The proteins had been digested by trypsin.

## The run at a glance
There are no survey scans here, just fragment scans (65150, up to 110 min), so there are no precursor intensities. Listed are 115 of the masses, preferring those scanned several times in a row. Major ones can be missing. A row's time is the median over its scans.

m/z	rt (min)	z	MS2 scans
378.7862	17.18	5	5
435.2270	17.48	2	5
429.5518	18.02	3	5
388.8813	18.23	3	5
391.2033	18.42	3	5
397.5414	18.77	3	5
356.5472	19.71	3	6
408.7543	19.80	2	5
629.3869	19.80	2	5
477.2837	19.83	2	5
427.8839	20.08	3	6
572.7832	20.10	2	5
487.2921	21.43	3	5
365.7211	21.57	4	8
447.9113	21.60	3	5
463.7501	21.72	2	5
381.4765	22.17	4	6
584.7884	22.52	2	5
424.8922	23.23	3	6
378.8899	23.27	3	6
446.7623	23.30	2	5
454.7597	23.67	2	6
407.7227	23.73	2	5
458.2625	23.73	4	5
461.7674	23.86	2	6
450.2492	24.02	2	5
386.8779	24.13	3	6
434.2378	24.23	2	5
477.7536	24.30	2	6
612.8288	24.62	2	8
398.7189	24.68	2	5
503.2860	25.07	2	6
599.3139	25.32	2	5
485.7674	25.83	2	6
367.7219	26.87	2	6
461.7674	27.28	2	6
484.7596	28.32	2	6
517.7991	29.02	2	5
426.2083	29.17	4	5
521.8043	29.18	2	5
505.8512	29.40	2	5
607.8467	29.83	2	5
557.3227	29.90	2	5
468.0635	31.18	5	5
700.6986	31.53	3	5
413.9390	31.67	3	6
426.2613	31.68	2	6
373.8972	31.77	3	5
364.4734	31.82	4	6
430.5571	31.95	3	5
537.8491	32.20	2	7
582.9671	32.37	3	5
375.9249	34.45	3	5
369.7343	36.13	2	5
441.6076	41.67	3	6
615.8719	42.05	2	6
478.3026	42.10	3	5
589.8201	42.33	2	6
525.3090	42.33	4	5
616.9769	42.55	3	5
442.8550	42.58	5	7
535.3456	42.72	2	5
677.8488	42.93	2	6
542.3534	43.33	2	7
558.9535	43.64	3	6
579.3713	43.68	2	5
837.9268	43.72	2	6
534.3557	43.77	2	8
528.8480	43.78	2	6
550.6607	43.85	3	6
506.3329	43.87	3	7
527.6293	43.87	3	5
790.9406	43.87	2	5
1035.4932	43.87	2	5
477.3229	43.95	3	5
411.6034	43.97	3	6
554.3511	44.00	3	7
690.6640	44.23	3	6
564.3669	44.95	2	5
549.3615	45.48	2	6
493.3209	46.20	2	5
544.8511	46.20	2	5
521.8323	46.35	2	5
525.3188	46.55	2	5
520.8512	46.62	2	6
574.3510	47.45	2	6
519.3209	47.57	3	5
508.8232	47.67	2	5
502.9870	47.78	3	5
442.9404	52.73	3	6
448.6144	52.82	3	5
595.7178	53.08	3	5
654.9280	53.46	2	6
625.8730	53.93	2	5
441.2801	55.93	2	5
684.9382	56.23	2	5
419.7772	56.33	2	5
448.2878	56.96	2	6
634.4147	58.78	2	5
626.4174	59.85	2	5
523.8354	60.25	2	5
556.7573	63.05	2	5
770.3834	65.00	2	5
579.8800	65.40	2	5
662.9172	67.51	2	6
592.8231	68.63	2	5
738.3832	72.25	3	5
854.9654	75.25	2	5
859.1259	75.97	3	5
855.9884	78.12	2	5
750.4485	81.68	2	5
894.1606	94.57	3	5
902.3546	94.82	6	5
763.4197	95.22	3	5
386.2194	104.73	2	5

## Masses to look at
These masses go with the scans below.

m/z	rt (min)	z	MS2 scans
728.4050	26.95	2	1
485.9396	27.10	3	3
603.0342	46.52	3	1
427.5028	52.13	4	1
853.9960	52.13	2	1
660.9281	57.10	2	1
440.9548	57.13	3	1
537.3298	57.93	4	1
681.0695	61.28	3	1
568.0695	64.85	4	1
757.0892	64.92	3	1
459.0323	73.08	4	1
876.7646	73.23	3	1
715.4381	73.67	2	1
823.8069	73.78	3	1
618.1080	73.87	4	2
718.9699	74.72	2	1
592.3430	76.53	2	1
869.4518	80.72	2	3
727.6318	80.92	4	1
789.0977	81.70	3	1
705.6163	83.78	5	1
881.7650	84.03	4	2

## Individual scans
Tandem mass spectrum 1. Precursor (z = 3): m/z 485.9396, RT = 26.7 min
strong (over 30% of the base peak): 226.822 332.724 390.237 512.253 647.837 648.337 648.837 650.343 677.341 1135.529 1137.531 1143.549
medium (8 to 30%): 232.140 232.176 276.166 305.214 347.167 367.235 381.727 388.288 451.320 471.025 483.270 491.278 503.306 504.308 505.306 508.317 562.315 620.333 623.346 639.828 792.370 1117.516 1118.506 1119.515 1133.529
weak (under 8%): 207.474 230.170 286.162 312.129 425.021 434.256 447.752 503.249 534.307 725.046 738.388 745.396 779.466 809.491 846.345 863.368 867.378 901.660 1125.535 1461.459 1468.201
Fragment ions:
* 451.320 = y1
* 332.724 = y3++
* 779.466 = y4
* 390.237 = y4++
* 447.752 = y5++
* 483.270 = y6++
* 491.278 = b2
* 562.315 = b3
* 677.341 = b4
* 792.370 = b5
* 503.249 = b7++
* 381.727 = y4-NH3++
* 305.214 = cleaved tag
First choice: [TMTpro]-GEADN[Deamidated]GRK[TMTpro], 0.98

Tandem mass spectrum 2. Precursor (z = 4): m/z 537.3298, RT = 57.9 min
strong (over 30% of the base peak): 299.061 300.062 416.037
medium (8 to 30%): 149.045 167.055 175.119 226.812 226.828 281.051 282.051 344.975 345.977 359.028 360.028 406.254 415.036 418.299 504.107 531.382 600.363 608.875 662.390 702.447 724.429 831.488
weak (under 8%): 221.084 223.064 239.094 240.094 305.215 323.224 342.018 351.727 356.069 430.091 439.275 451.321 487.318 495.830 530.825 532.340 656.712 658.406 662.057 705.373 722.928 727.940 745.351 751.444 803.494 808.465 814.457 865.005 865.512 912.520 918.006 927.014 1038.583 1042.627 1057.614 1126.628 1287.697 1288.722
Fragment ions:
* 175.119 = y1
* 495.830 = y6++
* 608.875 = y8++
* 406.254 = y8+++
* 658.406 = y9++
* 439.275 = y9+++
* 722.928 = y10++
* 751.444 = y11++
* 808.465 = y12++
* 865.005 = y13++
* 418.299 = b1
* 531.382 = b2
* 702.447 = b4
* 831.488 = b5
* 487.318 = y6-NH3++
* 600.363 = y8-NH3++
* 814.457 = b5-NH3
* 803.494 = a5
* 305.215 = cleaved tag
* 865.512 = y13++ iso1
First choice: [TMTpro]-IINGEVPEGLK[TMTpro]GRR, 0.99

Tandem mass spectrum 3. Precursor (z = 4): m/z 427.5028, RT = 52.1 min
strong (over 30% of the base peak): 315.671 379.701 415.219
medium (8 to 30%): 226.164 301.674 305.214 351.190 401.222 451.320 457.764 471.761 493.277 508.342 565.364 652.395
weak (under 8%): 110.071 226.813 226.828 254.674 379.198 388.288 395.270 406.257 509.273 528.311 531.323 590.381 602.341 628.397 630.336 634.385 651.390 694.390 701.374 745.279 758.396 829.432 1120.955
Fragment ions:
* 451.320 = y1
* 226.164 = y1++
* 508.342 = y2
* 254.674 = y2++
* 565.364 = y3
* 652.395 = y4
* 493.277 = b2
* 630.336 = b3
* 315.671 = b3++
* 701.374 = b4
* 351.190 = b4++
* 758.396 = b5
* 379.701 = b5++
* 829.432 = b6
* 415.219 = b6++
* 471.761 = b7++
* 634.385 = y4-H2O
* 602.341 = a3
* 110.071 = imm. H
* 305.214 = cleaved tag
First choice: [TMTpro]-MGHAGAIISGGK[TMTpro], 0.99

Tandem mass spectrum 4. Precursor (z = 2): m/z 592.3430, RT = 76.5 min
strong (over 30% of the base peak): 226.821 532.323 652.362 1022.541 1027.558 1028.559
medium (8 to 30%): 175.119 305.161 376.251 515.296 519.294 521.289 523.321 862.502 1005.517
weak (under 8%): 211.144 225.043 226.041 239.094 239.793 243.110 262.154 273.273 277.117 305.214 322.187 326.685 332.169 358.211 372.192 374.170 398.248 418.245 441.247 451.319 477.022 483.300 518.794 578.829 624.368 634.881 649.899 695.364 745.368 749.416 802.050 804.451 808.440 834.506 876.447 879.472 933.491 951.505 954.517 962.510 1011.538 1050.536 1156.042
Fragment ions:
* 175.119 = y1
* 322.187 = y2
* 532.323 = y4
* 808.440 = y6
* 376.251 = b1
* 523.321 = b2
* 652.362 = b3
* 749.416 = b4
* 862.502 = b5
* 305.161 = y2-NH3
* 418.245 = y3-NH3
* 515.296 = y4-NH3
* 624.368 = a3
* 834.506 = a5
* 358.211 = int(PLF)
* 374.170 = int(FEP)
* 305.214 = cleaved tag
First choice: [TMTpro]-AFEPLFR, 0.99

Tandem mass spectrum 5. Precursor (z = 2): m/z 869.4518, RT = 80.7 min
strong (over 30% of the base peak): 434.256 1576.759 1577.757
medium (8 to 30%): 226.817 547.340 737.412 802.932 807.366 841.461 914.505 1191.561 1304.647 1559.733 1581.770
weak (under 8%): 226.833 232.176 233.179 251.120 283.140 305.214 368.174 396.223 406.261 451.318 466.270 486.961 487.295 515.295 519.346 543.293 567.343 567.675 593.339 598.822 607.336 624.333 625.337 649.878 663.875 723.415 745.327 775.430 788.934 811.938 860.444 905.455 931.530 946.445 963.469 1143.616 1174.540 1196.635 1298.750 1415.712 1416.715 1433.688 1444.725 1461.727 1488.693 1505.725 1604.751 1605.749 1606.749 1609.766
Fragment ions:
* 807.366 = y7
* 963.469 = y8
* 1191.561 = y10
* 1304.647 = y11
* 434.256 = b1
* 547.340 = b2
* 775.430 = b4
* 931.530 = b5
* 607.336 = b8++
* 663.875 = b9++
* 737.412 = b10++
* 802.932 = b11++
* 946.445 = y8-NH3
* 1174.540 = y10-NH3
* 914.505 = b5-NH3
* 1196.635 = b8-NH3
* 598.822 = b8-NH3++
* 406.261 = a1
* 519.346 = a2
* 860.444 = p-H2O++
* 283.140 = int(PGQ)
* 396.223 = int(PGQL)
* 543.293 = int(PGQLF)
* 305.214 = cleaved tag
First choice: [TMTpro]-EIPMRPGQLFMD, 0.99

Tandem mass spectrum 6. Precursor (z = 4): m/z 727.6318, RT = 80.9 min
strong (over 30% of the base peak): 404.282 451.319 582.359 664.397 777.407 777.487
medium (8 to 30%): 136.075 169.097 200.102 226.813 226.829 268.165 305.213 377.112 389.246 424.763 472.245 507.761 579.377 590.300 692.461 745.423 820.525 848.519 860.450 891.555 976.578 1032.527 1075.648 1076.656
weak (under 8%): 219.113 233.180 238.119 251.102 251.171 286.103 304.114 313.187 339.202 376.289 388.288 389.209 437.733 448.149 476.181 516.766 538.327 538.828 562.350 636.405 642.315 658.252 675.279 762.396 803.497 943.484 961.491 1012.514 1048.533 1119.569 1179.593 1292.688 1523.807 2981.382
Fragment ions:
* 451.319 = y1
* 582.359 = y2
* 745.423 = y3
* 961.491 = y5
* 516.766 = y6++
* 1032.527 = b7
* 943.484 = y5-H2O
* 472.245 = y5-H2O++
* 507.761 = y6-H2O++
* 136.075 = imm. Y
* 305.213 = cleaved tag
First choice: [TMTpro]-DPGSLEEYVRFYLAESYMK[TMTpro] isolated at M+2, 0.85

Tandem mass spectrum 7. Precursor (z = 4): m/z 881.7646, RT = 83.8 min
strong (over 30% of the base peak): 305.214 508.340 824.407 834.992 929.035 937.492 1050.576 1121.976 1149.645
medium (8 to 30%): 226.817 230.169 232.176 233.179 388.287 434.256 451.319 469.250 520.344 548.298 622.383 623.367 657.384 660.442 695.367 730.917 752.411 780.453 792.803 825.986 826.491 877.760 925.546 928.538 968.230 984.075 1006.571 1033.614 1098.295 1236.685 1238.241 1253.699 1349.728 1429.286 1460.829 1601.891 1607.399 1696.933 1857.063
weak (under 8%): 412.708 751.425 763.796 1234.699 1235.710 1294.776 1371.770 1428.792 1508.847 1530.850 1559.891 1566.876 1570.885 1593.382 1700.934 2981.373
Fragment ions:
* 451.319 = y1
* 508.340 = y2
* 622.383 = y3
* 751.425 = y4
* 928.538 = y11++
* 434.256 = b1
* 548.298 = b2
* 695.367 = b3
* 824.407 = b4
* 937.492 = b5
* 1050.576 = b6
* 1149.645 = b7
* 1236.685 = b8
* 834.992 = b9++
* 968.230 = b17+++
* 1508.847 = b18++
* 825.986 = b9-H2O++
* 520.344 = int(SK[TMTpro])
* 305.214 = cleaved tag
* 826.491 = b9-H2O++ iso1
First choice: [TMTpro]-ENFELLVSK[TMTpro]PTVVFK[TMTpro]EENGK[TMTpro], 0.99

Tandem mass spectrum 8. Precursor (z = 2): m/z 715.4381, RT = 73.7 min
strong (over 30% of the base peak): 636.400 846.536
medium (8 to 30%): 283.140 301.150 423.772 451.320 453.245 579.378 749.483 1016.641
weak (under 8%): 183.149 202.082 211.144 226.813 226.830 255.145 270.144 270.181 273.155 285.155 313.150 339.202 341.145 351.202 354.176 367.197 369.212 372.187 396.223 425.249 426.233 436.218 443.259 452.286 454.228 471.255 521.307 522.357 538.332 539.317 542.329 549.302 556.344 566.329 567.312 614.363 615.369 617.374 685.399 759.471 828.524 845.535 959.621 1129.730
Fragment ions:
* 451.320 = y1
* 522.357 = y2
* 579.378 = y3
* 636.400 = y4
* 749.483 = y5
* 846.536 = y6
* 423.772 = y6++
* 959.621 = y7
* 1016.641 = y8
* 1129.730 = y9
* 202.082 = b2
* 301.150 = b3
* 471.255 = b5
* 283.140 = b3-H2O
* 396.223 = b4-H2O
* 453.245 = b5-H2O
* 454.228 = b5-NH3
* 566.329 = b6-H2O
* 567.312 = b6-NH3
* 273.155 = a3
* 443.259 = a5
* 183.149 = int(LP-CO)
* 211.144 = int(LP)
* 270.181 = int(VLG)
First choice: NSVLGLPLGGAK[TMTpro], 0.99

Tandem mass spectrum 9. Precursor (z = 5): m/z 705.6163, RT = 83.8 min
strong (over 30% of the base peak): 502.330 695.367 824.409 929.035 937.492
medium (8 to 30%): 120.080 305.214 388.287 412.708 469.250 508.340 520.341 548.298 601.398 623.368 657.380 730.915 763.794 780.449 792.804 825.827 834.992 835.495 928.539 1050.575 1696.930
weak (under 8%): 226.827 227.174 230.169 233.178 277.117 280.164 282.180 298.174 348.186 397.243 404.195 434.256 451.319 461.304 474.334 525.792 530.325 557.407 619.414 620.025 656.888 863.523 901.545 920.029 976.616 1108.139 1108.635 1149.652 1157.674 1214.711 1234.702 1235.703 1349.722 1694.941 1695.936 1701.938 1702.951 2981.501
The same neutral mass as scan 7, at another charge and at about the same time. Shared peaks include scan 7's b4, b5, b6, b7, b9++, y1, y2 and y11++.
Fragment ions:
* 451.319 = y1
* 508.340 = y2
* 656.888 = y6++
* 928.539 = y11++
* 434.256 = b1
* 548.298 = b2
* 695.367 = b3
* 824.409 = b4
* 937.492 = b5
* 1050.575 = b6
* 1149.652 = b7
* 834.992 = b9++
* 920.029 = y11-NH3++
* 227.174 = int(LL)
* 277.117 = int(FE)
* 280.164 = int(PTV-H2O)
* 298.174 = int(PTV)
* 397.243 = int(PTVV)
* 502.330 = int(SK[TMTpro]-H2O)
* 520.341 = int(SK[TMTpro])
* 976.616 = int(PTVVFK[TMTpro])
* 120.080 = imm. F
* 305.214 = cleaved tag
* 835.495 = b9++ iso1
First choice: [TMTpro]-ENFELLVSK[TMTpro]PTVVFK[TMTpro]EENGK[TMTpro], 0.99

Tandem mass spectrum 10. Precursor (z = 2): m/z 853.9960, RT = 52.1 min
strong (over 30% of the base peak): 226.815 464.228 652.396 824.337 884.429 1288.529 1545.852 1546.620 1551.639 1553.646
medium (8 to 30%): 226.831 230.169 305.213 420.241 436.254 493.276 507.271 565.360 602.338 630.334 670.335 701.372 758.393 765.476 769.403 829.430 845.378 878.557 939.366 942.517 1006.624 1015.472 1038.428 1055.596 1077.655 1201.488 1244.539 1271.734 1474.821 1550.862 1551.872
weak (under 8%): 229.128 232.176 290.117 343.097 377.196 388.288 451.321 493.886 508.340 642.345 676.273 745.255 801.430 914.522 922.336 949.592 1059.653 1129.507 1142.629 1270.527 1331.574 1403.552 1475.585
The same neutral mass as scan 3, in a different charge state and at about the same time. Recurring here: scan 3's b3, b4, b5, b6, y1, y2, y3 and y4.
Fragment ions:
* 451.321 = y1
* 508.340 = y2
* 565.360 = y3
* 652.396 = y4
* 765.476 = y5
* 878.557 = y6
* 949.592 = y7
* 1006.624 = y8
* 1077.655 = y9
* 1271.734 = y11
* 436.254 = b1
* 493.276 = b2
* 630.334 = b3
* 701.372 = b4
* 758.393 = b5
* 829.430 = b6
* 942.517 = b7
* 1055.596 = b8
* 1142.629 = b9
* 1059.653 = y9-H2O
* 602.338 = a3
* 801.430 = a6
* 914.522 = a7
* 305.213 = cleaved tag
First choice: [TMTpro]-MGHAGAIISGGK[TMTpro], 0.99
Likely interfering peptide: [TMTpro]-DSYVDMNDSMAR (2+, m/z 854.38): y3 377.196, y4 464.228, b2 507.271, b3 670.335, b4 769.403, y7 824.337, b5 884.429, y8 939.366, b6 1015.472, y9 1038.428, b7 1129.507, y10 1201.488, b8 1244.539, y11 1288.529, b9 1331.574

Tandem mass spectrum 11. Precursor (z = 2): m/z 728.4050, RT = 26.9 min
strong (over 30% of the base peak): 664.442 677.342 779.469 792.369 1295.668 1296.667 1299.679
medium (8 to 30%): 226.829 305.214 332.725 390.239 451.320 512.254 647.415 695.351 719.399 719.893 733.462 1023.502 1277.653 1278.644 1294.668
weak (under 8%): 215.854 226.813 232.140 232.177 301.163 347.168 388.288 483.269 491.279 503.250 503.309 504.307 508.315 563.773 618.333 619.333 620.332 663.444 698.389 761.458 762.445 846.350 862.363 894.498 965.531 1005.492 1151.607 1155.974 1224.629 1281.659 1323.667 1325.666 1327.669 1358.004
The same neutral mass as scan 1, at another charge and at about the same time. Shared peaks include that scan's b2, b4, b5, b7++, y1, y4, y4++ and y6++.
Fragment ions:
* 451.320 = y1
* 664.442 = y3
* 779.469 = y4
* 390.239 = y4++
* 894.498 = y5
* 965.531 = y6
* 483.269 = y6++
* 491.279 = b2
* 677.342 = b4
* 792.369 = b5
* 1005.492 = b7
* 503.250 = b7++
* 647.415 = y3-NH3
* 761.458 = y4-H2O
* 762.445 = y4-NH3
* 719.399 = p-H2O++
* 719.893 = p-NH3++
* 305.214 = cleaved tag
First choice: [TMTpro]-GEADN[Deamidated]GRK[TMTpro], 0.99

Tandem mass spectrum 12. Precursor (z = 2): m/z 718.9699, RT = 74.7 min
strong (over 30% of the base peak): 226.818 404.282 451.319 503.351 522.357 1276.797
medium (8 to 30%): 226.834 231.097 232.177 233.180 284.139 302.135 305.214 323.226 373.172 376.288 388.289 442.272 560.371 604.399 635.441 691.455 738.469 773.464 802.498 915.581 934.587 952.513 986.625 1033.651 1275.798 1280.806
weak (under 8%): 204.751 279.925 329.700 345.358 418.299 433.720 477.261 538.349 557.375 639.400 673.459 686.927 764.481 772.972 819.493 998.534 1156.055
Fragment ions:
* 451.319 = y1
* 522.357 = y2
* 635.441 = y3
* 764.481 = y4
* 934.587 = y6
* 1033.651 = y7
* 404.282 = b1
* 503.351 = b2
* 560.371 = b3
* 673.459 = b4
* 802.498 = b5
* 915.581 = b6
* 986.625 = b7
* 376.288 = a1
* 305.214 = cleaved tag
First choice: [TMTpro]-VVGLELAK[TMTpro], 0.99

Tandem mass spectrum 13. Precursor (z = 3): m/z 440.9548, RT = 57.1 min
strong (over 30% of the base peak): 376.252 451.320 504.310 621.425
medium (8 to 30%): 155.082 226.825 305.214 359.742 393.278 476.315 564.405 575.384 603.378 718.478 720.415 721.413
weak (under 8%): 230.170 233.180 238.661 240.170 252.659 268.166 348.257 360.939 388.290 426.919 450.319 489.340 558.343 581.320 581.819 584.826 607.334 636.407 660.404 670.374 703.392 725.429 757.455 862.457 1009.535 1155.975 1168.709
Fragment ions:
* 451.320 = y1
* 564.405 = y2
* 621.425 = y3
* 718.478 = y4
* 359.742 = y4++
* 376.252 = b1
* 504.310 = b2
* 603.378 = b3
* 757.455 = b5
* 348.257 = a1
* 476.315 = a2
* 575.384 = a3
* 155.082 = int(PG)
* 268.166 = int(PGL)
* 305.214 = cleaved tag
First choice: [TMTpro]-AQVPGLK[TMTpro], 0.99

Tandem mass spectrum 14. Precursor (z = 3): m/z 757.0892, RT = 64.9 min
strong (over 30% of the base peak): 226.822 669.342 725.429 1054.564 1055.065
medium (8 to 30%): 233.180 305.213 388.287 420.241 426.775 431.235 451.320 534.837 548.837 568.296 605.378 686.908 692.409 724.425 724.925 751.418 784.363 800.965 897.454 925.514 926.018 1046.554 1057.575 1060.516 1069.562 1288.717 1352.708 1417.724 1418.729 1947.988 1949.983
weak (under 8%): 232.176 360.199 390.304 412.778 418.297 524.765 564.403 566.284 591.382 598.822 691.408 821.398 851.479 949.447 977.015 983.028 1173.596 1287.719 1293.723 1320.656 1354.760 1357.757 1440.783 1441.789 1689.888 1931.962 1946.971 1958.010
Fragment ions:
* 360.199 = y4
* 431.235 = y5
* 568.296 = y6
* 669.342 = y7
* 784.363 = y8
* 897.454 = y9
* 1060.516 = y10
* 1173.596 = y11
* 1320.656 = y12
* 1417.724 = y13
* 925.514 = y14++
* 420.241 = b1
* 426.775 = b2++
* 548.837 = b4++
* 605.378 = b5++
* 686.908 = b6++
* 800.965 = b8++
* 851.479 = b9++
* 751.418 = p-NH3+++
* 305.213 = cleaved tag
* 926.018 = y14++ iso1
* 1418.729 = y13 iso1
First choice: [TMTpro]-DK[TMTpro]PFLYLDTHAGAGR, 0.99

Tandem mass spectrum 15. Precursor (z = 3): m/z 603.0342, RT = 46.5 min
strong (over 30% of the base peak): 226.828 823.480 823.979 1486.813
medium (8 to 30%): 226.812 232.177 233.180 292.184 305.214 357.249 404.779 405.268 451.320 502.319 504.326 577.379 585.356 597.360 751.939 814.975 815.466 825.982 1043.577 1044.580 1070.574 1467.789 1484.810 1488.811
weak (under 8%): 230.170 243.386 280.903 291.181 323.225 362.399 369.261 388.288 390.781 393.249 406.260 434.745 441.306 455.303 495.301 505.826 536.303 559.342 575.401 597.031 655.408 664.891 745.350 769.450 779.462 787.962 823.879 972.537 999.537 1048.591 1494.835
Fragment ions:
* 451.320 = y1
* 655.408 = y3
* 769.450 = y4
* 999.537 = y6
* 1070.574 = y7
* 369.261 = b1++
* 404.779 = b2++
* 455.303 = b3++
* 291.181 = y2-NH3++
* 597.031 = p-H2O+++
* 597.360 = p-NH3+++
* 305.214 = cleaved tag
First choice: [TMTpro]-K[TMTpro]ATENGFK[TMTpro], 0.90

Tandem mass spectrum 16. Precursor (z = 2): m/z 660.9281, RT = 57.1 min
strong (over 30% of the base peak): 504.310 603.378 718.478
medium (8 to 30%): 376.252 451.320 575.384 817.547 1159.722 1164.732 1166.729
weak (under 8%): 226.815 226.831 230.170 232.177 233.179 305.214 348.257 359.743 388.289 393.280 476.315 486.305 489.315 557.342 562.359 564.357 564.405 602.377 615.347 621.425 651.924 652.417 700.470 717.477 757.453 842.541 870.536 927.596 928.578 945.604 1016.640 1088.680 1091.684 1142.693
Same neutral mass as scan 13, at another charge and at about the same time. The peaks in common include that scan's b2, b3, b5, y1, y2, y3, y4 and y4++.
Fragment ions:
* 451.320 = y1
* 564.405 = y2
* 621.425 = y3
* 718.478 = y4
* 359.743 = y4++
* 817.547 = y5
* 945.604 = y6
* 376.252 = b1
* 504.310 = b2
* 603.378 = b3
* 757.453 = b5
* 870.536 = b6
* 700.470 = y4-H2O
* 928.578 = y6-NH3
* 486.305 = b2-H2O
* 348.257 = a1
* 476.315 = a2
* 575.384 = a3
* 842.541 = a6
* 651.924 = p-H2O++
* 652.417 = p-NH3++
* 305.214 = cleaved tag
First choice: [TMTpro]-AQVPGLK[TMTpro], 0.99

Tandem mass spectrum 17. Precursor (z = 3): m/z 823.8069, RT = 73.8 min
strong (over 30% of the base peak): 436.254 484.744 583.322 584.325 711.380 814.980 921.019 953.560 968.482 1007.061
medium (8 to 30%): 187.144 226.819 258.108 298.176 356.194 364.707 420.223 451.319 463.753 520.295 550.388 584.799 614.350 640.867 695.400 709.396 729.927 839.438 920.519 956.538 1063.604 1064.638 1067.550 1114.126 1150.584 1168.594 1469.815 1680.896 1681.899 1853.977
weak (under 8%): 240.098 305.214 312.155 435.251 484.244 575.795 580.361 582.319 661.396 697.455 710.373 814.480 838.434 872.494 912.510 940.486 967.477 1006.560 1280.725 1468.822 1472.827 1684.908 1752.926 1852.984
Fragment ions:
* 451.319 = y1
* 580.361 = y2
* 953.560 = y5
* 463.753 = b6++
* 520.295 = b7++
* 584.325 = b8++
* 1280.725 = b9
* 640.867 = b9++
* 709.396 = b10++
* 305.214 = cleaved tag
First choice: [TMTpro]-IGQAHDIQIHVPYLEK[TMTpro], 0.99

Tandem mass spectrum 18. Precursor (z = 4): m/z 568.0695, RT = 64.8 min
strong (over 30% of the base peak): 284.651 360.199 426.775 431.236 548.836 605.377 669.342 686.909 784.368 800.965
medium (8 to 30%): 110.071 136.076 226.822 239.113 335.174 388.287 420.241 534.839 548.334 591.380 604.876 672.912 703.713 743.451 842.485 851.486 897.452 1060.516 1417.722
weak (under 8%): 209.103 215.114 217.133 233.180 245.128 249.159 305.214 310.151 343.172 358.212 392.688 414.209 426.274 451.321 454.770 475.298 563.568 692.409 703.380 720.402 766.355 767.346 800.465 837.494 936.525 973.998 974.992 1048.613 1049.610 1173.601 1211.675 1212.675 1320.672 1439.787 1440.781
The same neutral mass as scan 14, in a different charge state and at about the same time. Recurring here: that scan's y5, y7, y8, y9, y10, y11, y12 and y13.
Fragment ions:
* 360.199 = y4
* 431.236 = y5
* 284.651 = y6++
* 669.342 = y7
* 335.174 = y7++
* 784.368 = y8
* 392.688 = y8++
* 897.452 = y9
* 1060.516 = y10
* 1173.601 = y11
* 1320.672 = y12
* 1417.722 = y13
* 420.241 = b1
* 426.775 = b2++
* 475.298 = b3++
* 548.836 = b4++
* 605.377 = b5++
* 686.909 = b6++
* 743.451 = b7++
* 800.965 = b8++
* 851.486 = b9++
* 215.114 = y2-NH3
* 343.172 = y4-NH3
* 414.209 = y5-NH3
* 766.355 = y8-H2O
* 767.346 = y8-NH3
* 842.485 = b9-H2O++
* 563.568 = p-H2O++++
* 209.103 = int(HA)
* 217.133 = int(PF-CO)
* 239.113 = int(TH)
* 245.128 = int(PF)
* 310.151 = int(THA)
* 358.212 = int(PFL)
* 110.071 = imm. H
* 136.076 = imm. Y
* 305.214 = cleaved tag
First choice: [TMTpro]-DK[TMTpro]PFLYLDTHAGAGR, 0.99

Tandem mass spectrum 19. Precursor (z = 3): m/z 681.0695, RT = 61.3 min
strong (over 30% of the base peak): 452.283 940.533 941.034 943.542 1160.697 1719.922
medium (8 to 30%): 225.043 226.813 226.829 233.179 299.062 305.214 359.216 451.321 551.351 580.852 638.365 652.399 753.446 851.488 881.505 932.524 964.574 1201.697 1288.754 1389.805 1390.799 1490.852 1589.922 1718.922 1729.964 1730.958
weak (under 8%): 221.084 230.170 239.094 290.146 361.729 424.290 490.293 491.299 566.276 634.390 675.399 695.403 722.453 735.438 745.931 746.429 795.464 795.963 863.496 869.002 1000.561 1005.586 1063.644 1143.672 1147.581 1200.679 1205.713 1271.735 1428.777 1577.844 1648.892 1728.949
Fragment ions:
* 290.146 = y2
* 722.453 = y3
* 361.729 = y3++
* 851.488 = y4
* 964.574 = y5
* 1063.644 = y6
* 1160.697 = y7
* 580.852 = y7++
* 1288.754 = y8
* 1389.805 = y9
* 695.403 = y9++
* 1490.852 = y10
* 745.931 = y10++
* 1589.922 = y11
* 795.464 = y11++
* 452.283 = b1
* 551.351 = b2
* 652.399 = b3
* 753.446 = b4
* 881.505 = b5
* 1143.672 = y7-NH3
* 1271.735 = y8-NH3
* 634.390 = b3-H2O
* 735.438 = b4-H2O
* 863.496 = b5-H2O
* 424.290 = a1
* 675.399 = p-NH3+++
* 305.214 = cleaved tag
* 746.429 = y10++ iso1
* 795.963 = y11++ iso1
* 1390.799 = y9 iso1
First choice: [TMTpro]-FVTTQPVIEK[TMTpro]DR, 0.99

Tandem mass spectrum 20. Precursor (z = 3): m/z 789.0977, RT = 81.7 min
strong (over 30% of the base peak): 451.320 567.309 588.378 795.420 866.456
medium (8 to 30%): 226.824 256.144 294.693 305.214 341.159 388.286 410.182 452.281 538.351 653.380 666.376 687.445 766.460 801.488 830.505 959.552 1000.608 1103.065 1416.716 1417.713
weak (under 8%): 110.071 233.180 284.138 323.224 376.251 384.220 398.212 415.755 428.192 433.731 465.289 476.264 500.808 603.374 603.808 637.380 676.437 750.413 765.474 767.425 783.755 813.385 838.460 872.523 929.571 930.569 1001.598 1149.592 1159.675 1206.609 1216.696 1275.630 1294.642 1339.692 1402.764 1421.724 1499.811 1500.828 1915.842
Fragment ions:
* 451.320 = y1
* 588.378 = y2
* 294.693 = y2++
* 687.445 = y3
* 801.488 = y4
* 872.523 = y5
* 959.552 = y6
* 1159.675 = y8
* 1216.696 = y9
* 1402.764 = y10
* 750.413 = y11++
* 452.281 = b1
* 567.309 = b2
* 666.376 = b3
* 795.420 = b4
* 866.456 = b5
* 1149.592 = b7
* 1206.609 = b8
* 1275.630 = b9-H2O
* 767.425 = a4
* 838.460 = a5
* 256.144 = int(PW-CO)
* 284.138 = int(PW)
* 341.159 = int(PWG)
* 428.192 = int(PWGS)
* 110.071 = imm. H
* 305.214 = cleaved tag
First choice: [TMTpro]-FDVEAPWGSLSANVHK[TMTpro], 0.99

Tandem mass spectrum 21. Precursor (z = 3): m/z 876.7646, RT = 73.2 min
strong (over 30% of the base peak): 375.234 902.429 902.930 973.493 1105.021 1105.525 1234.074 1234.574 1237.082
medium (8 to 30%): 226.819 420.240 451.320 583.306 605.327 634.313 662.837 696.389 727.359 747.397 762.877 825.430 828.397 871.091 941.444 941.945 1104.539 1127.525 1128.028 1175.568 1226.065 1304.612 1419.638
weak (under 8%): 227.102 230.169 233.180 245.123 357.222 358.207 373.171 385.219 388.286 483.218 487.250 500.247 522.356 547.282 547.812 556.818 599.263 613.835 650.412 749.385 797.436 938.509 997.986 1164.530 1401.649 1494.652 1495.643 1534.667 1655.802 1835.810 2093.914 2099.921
Fragment ions:
* 375.234 = y3
* 547.282 = y5
* 634.313 = y6
* 747.397 = y7
* 973.493 = y9
* 487.250 = y9++
* 1104.539 = y10
* 1175.568 = y11
* 1304.612 = y12
* 1419.638 = y13
* 1534.667 = y14
* 902.429 = y16++
* 1105.021 = y19++
* 420.240 = b1
* 583.306 = b2
* 696.389 = b3
* 825.430 = b4
* 938.509 = b5
* 547.812 = b6++
* 605.327 = b7++
* 662.837 = b8++
* 727.359 = b9++
* 762.877 = b10++
* 1655.802 = b11
* 828.397 = b11++
* 941.444 = b13++
* 997.986 = b14++
* 1127.525 = b17++
* 245.123 = y2-NH3
* 357.222 = y3-H2O
* 358.207 = y3-NH3
* 797.436 = a4
* 871.091 = p-NH3+++
* 227.102 = int(PE)
* 373.171 = int(ISGD)
* 385.219 = int(LRD)
* 500.247 = int(LRDD)
* 599.263 = int(PEISGD)
* 902.930 = y16++ iso1
* 941.945 = b13++ iso1
* 1105.525 = y19++ iso1
* 1128.028 = b17++ iso1
First choice: [TMTpro]-DYLELRDDEAMPEISGDISR, 0.99

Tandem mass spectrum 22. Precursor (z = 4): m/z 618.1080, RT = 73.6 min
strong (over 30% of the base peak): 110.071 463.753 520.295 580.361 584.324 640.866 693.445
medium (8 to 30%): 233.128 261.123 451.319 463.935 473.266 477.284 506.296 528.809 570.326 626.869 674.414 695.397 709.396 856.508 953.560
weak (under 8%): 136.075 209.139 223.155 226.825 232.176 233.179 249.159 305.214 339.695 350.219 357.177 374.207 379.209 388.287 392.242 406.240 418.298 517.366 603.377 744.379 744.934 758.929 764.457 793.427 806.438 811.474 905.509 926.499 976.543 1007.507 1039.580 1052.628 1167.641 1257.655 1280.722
Same neutral mass as scan 17, in a different charge state and at about the same time. The peaks in common include that scan's b7++, b8++, b9, b9++, b10++, y1, y2 and y5.
Fragment ions:
* 451.319 = y1
* 580.361 = y2
* 693.445 = y3
* 856.508 = y4
* 953.560 = y5
* 477.284 = y5++
* 1052.628 = y6
* 418.298 = b1
* 603.377 = b3
* 674.414 = b4
* 811.474 = b5
* 406.240 = b5++
* 926.499 = b6
* 463.753 = b6++
* 1039.580 = b7
* 520.295 = b7++
* 1167.641 = b8
* 584.324 = b8++
* 1280.722 = b9
* 640.866 = b9++
* 709.396 = b10++
* 473.266 = b10+++
* 758.929 = b11++
* 233.128 = int(PY-CO)
* 261.123 = int(PY)
* 350.219 = int(IHV)
* 357.177 = int(DIQ)
* 374.207 = int(PYL)
* 379.209 = int(QIH)
* 110.071 = imm. H
* 136.075 = imm. Y
* 305.214 = cleaved tag
First choice: [TMTpro]-IGQAHDIQIHVPYLEK[TMTpro], 0.99

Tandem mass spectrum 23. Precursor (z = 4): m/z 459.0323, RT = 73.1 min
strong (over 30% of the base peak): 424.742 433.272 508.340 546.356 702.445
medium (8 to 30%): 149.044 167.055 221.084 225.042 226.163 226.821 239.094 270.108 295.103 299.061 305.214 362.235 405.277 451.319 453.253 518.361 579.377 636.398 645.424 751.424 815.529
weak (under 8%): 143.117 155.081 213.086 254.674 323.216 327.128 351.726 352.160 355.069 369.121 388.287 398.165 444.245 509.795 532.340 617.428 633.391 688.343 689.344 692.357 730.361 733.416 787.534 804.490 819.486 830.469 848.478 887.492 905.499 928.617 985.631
Fragment ions:
* 451.319 = y1
* 226.163 = y1++
* 508.340 = y2
* 254.674 = y2++
* 579.377 = y3
* 636.398 = y4
* 751.424 = y5
* 848.478 = y6
* 424.742 = y6++
* 905.499 = y7
* 453.253 = y7++
* 509.795 = y8++
* 362.235 = b1
* 433.272 = b2
* 546.356 = b3
* 645.424 = b4
* 702.445 = b5
* 815.529 = b6
* 928.617 = b7
* 985.631 = b8
* 405.277 = a2
* 518.361 = a3
* 617.428 = a4
* 787.534 = a6
* 155.081 = int(GP)
* 213.086 = int(PN[Deamidated])
* 270.108 = int(GPN[Deamidated])
* 327.128 = int(GPN[Deamidated]G)
* 398.165 = int(PN[Deamidated]GAG)
* 305.214 = cleaved tag
First choice: [TMTpro]-GAIVGIIGPN[Deamidated]GAGK[TMTpro], 0.99

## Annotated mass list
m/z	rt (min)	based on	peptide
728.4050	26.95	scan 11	[TMTpro]-GEADN[Deamidated]GRK[TMTpro]
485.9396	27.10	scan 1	[TMTpro]-GEADN[Deamidated]GRK[TMTpro]
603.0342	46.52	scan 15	[TMTpro]-K[TMTpro]ATENGFK[TMTpro]
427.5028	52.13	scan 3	[TMTpro]-MGHAGAIISGGK[TMTpro]
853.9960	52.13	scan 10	[TMTpro]-MGHAGAIISGGK[TMTpro]
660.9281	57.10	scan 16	[TMTpro]-AQVPGLK[TMTpro]
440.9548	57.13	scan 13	[TMTpro]-AQVPGLK[TMTpro]
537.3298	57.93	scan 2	[TMTpro]-IINGEVPEGLK[TMTpro]GRR
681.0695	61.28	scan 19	[TMTpro]-FVTTQPVIEK[TMTpro]DR
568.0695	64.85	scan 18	[TMTpro]-DK[TMTpro]PFLYLDTHAGAGR
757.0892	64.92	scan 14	[TMTpro]-DK[TMTpro]PFLYLDTHAGAGR
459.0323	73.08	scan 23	[TMTpro]-GAIVGIIGPN[Deamidated]GAGK[TMTpro]
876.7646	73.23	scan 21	[TMTpro]-DYLELRDDEAMPEISGDISR
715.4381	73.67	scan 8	NSVLGLPLGGAK[TMTpro]
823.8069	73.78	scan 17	[TMTpro]-IGQAHDIQIHVPYLEK[TMTpro]
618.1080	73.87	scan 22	[TMTpro]-IGQAHDIQIHVPYLEK[TMTpro]
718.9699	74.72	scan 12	[TMTpro]-VVGLELAK[TMTpro]
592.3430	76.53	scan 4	[TMTpro]-AFEPLFR
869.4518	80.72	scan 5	[TMTpro]-EIPMRPGQLFMD
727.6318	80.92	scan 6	[TMTpro]-DPGSLEEYVRFYLAESYMK[TMTpro] isolated at M+2
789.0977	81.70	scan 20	[TMTpro]-FDVEAPWGSLSANVHK[TMTpro]
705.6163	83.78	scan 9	[TMTpro]-ENFELLVSK[TMTpro]PTVVFK[TMTpro]EENGK[TMTpro]
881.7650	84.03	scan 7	[TMTpro]-ENFELLVSK[TMTpro]PTVVFK[TMTpro]EENGK[TMTpro]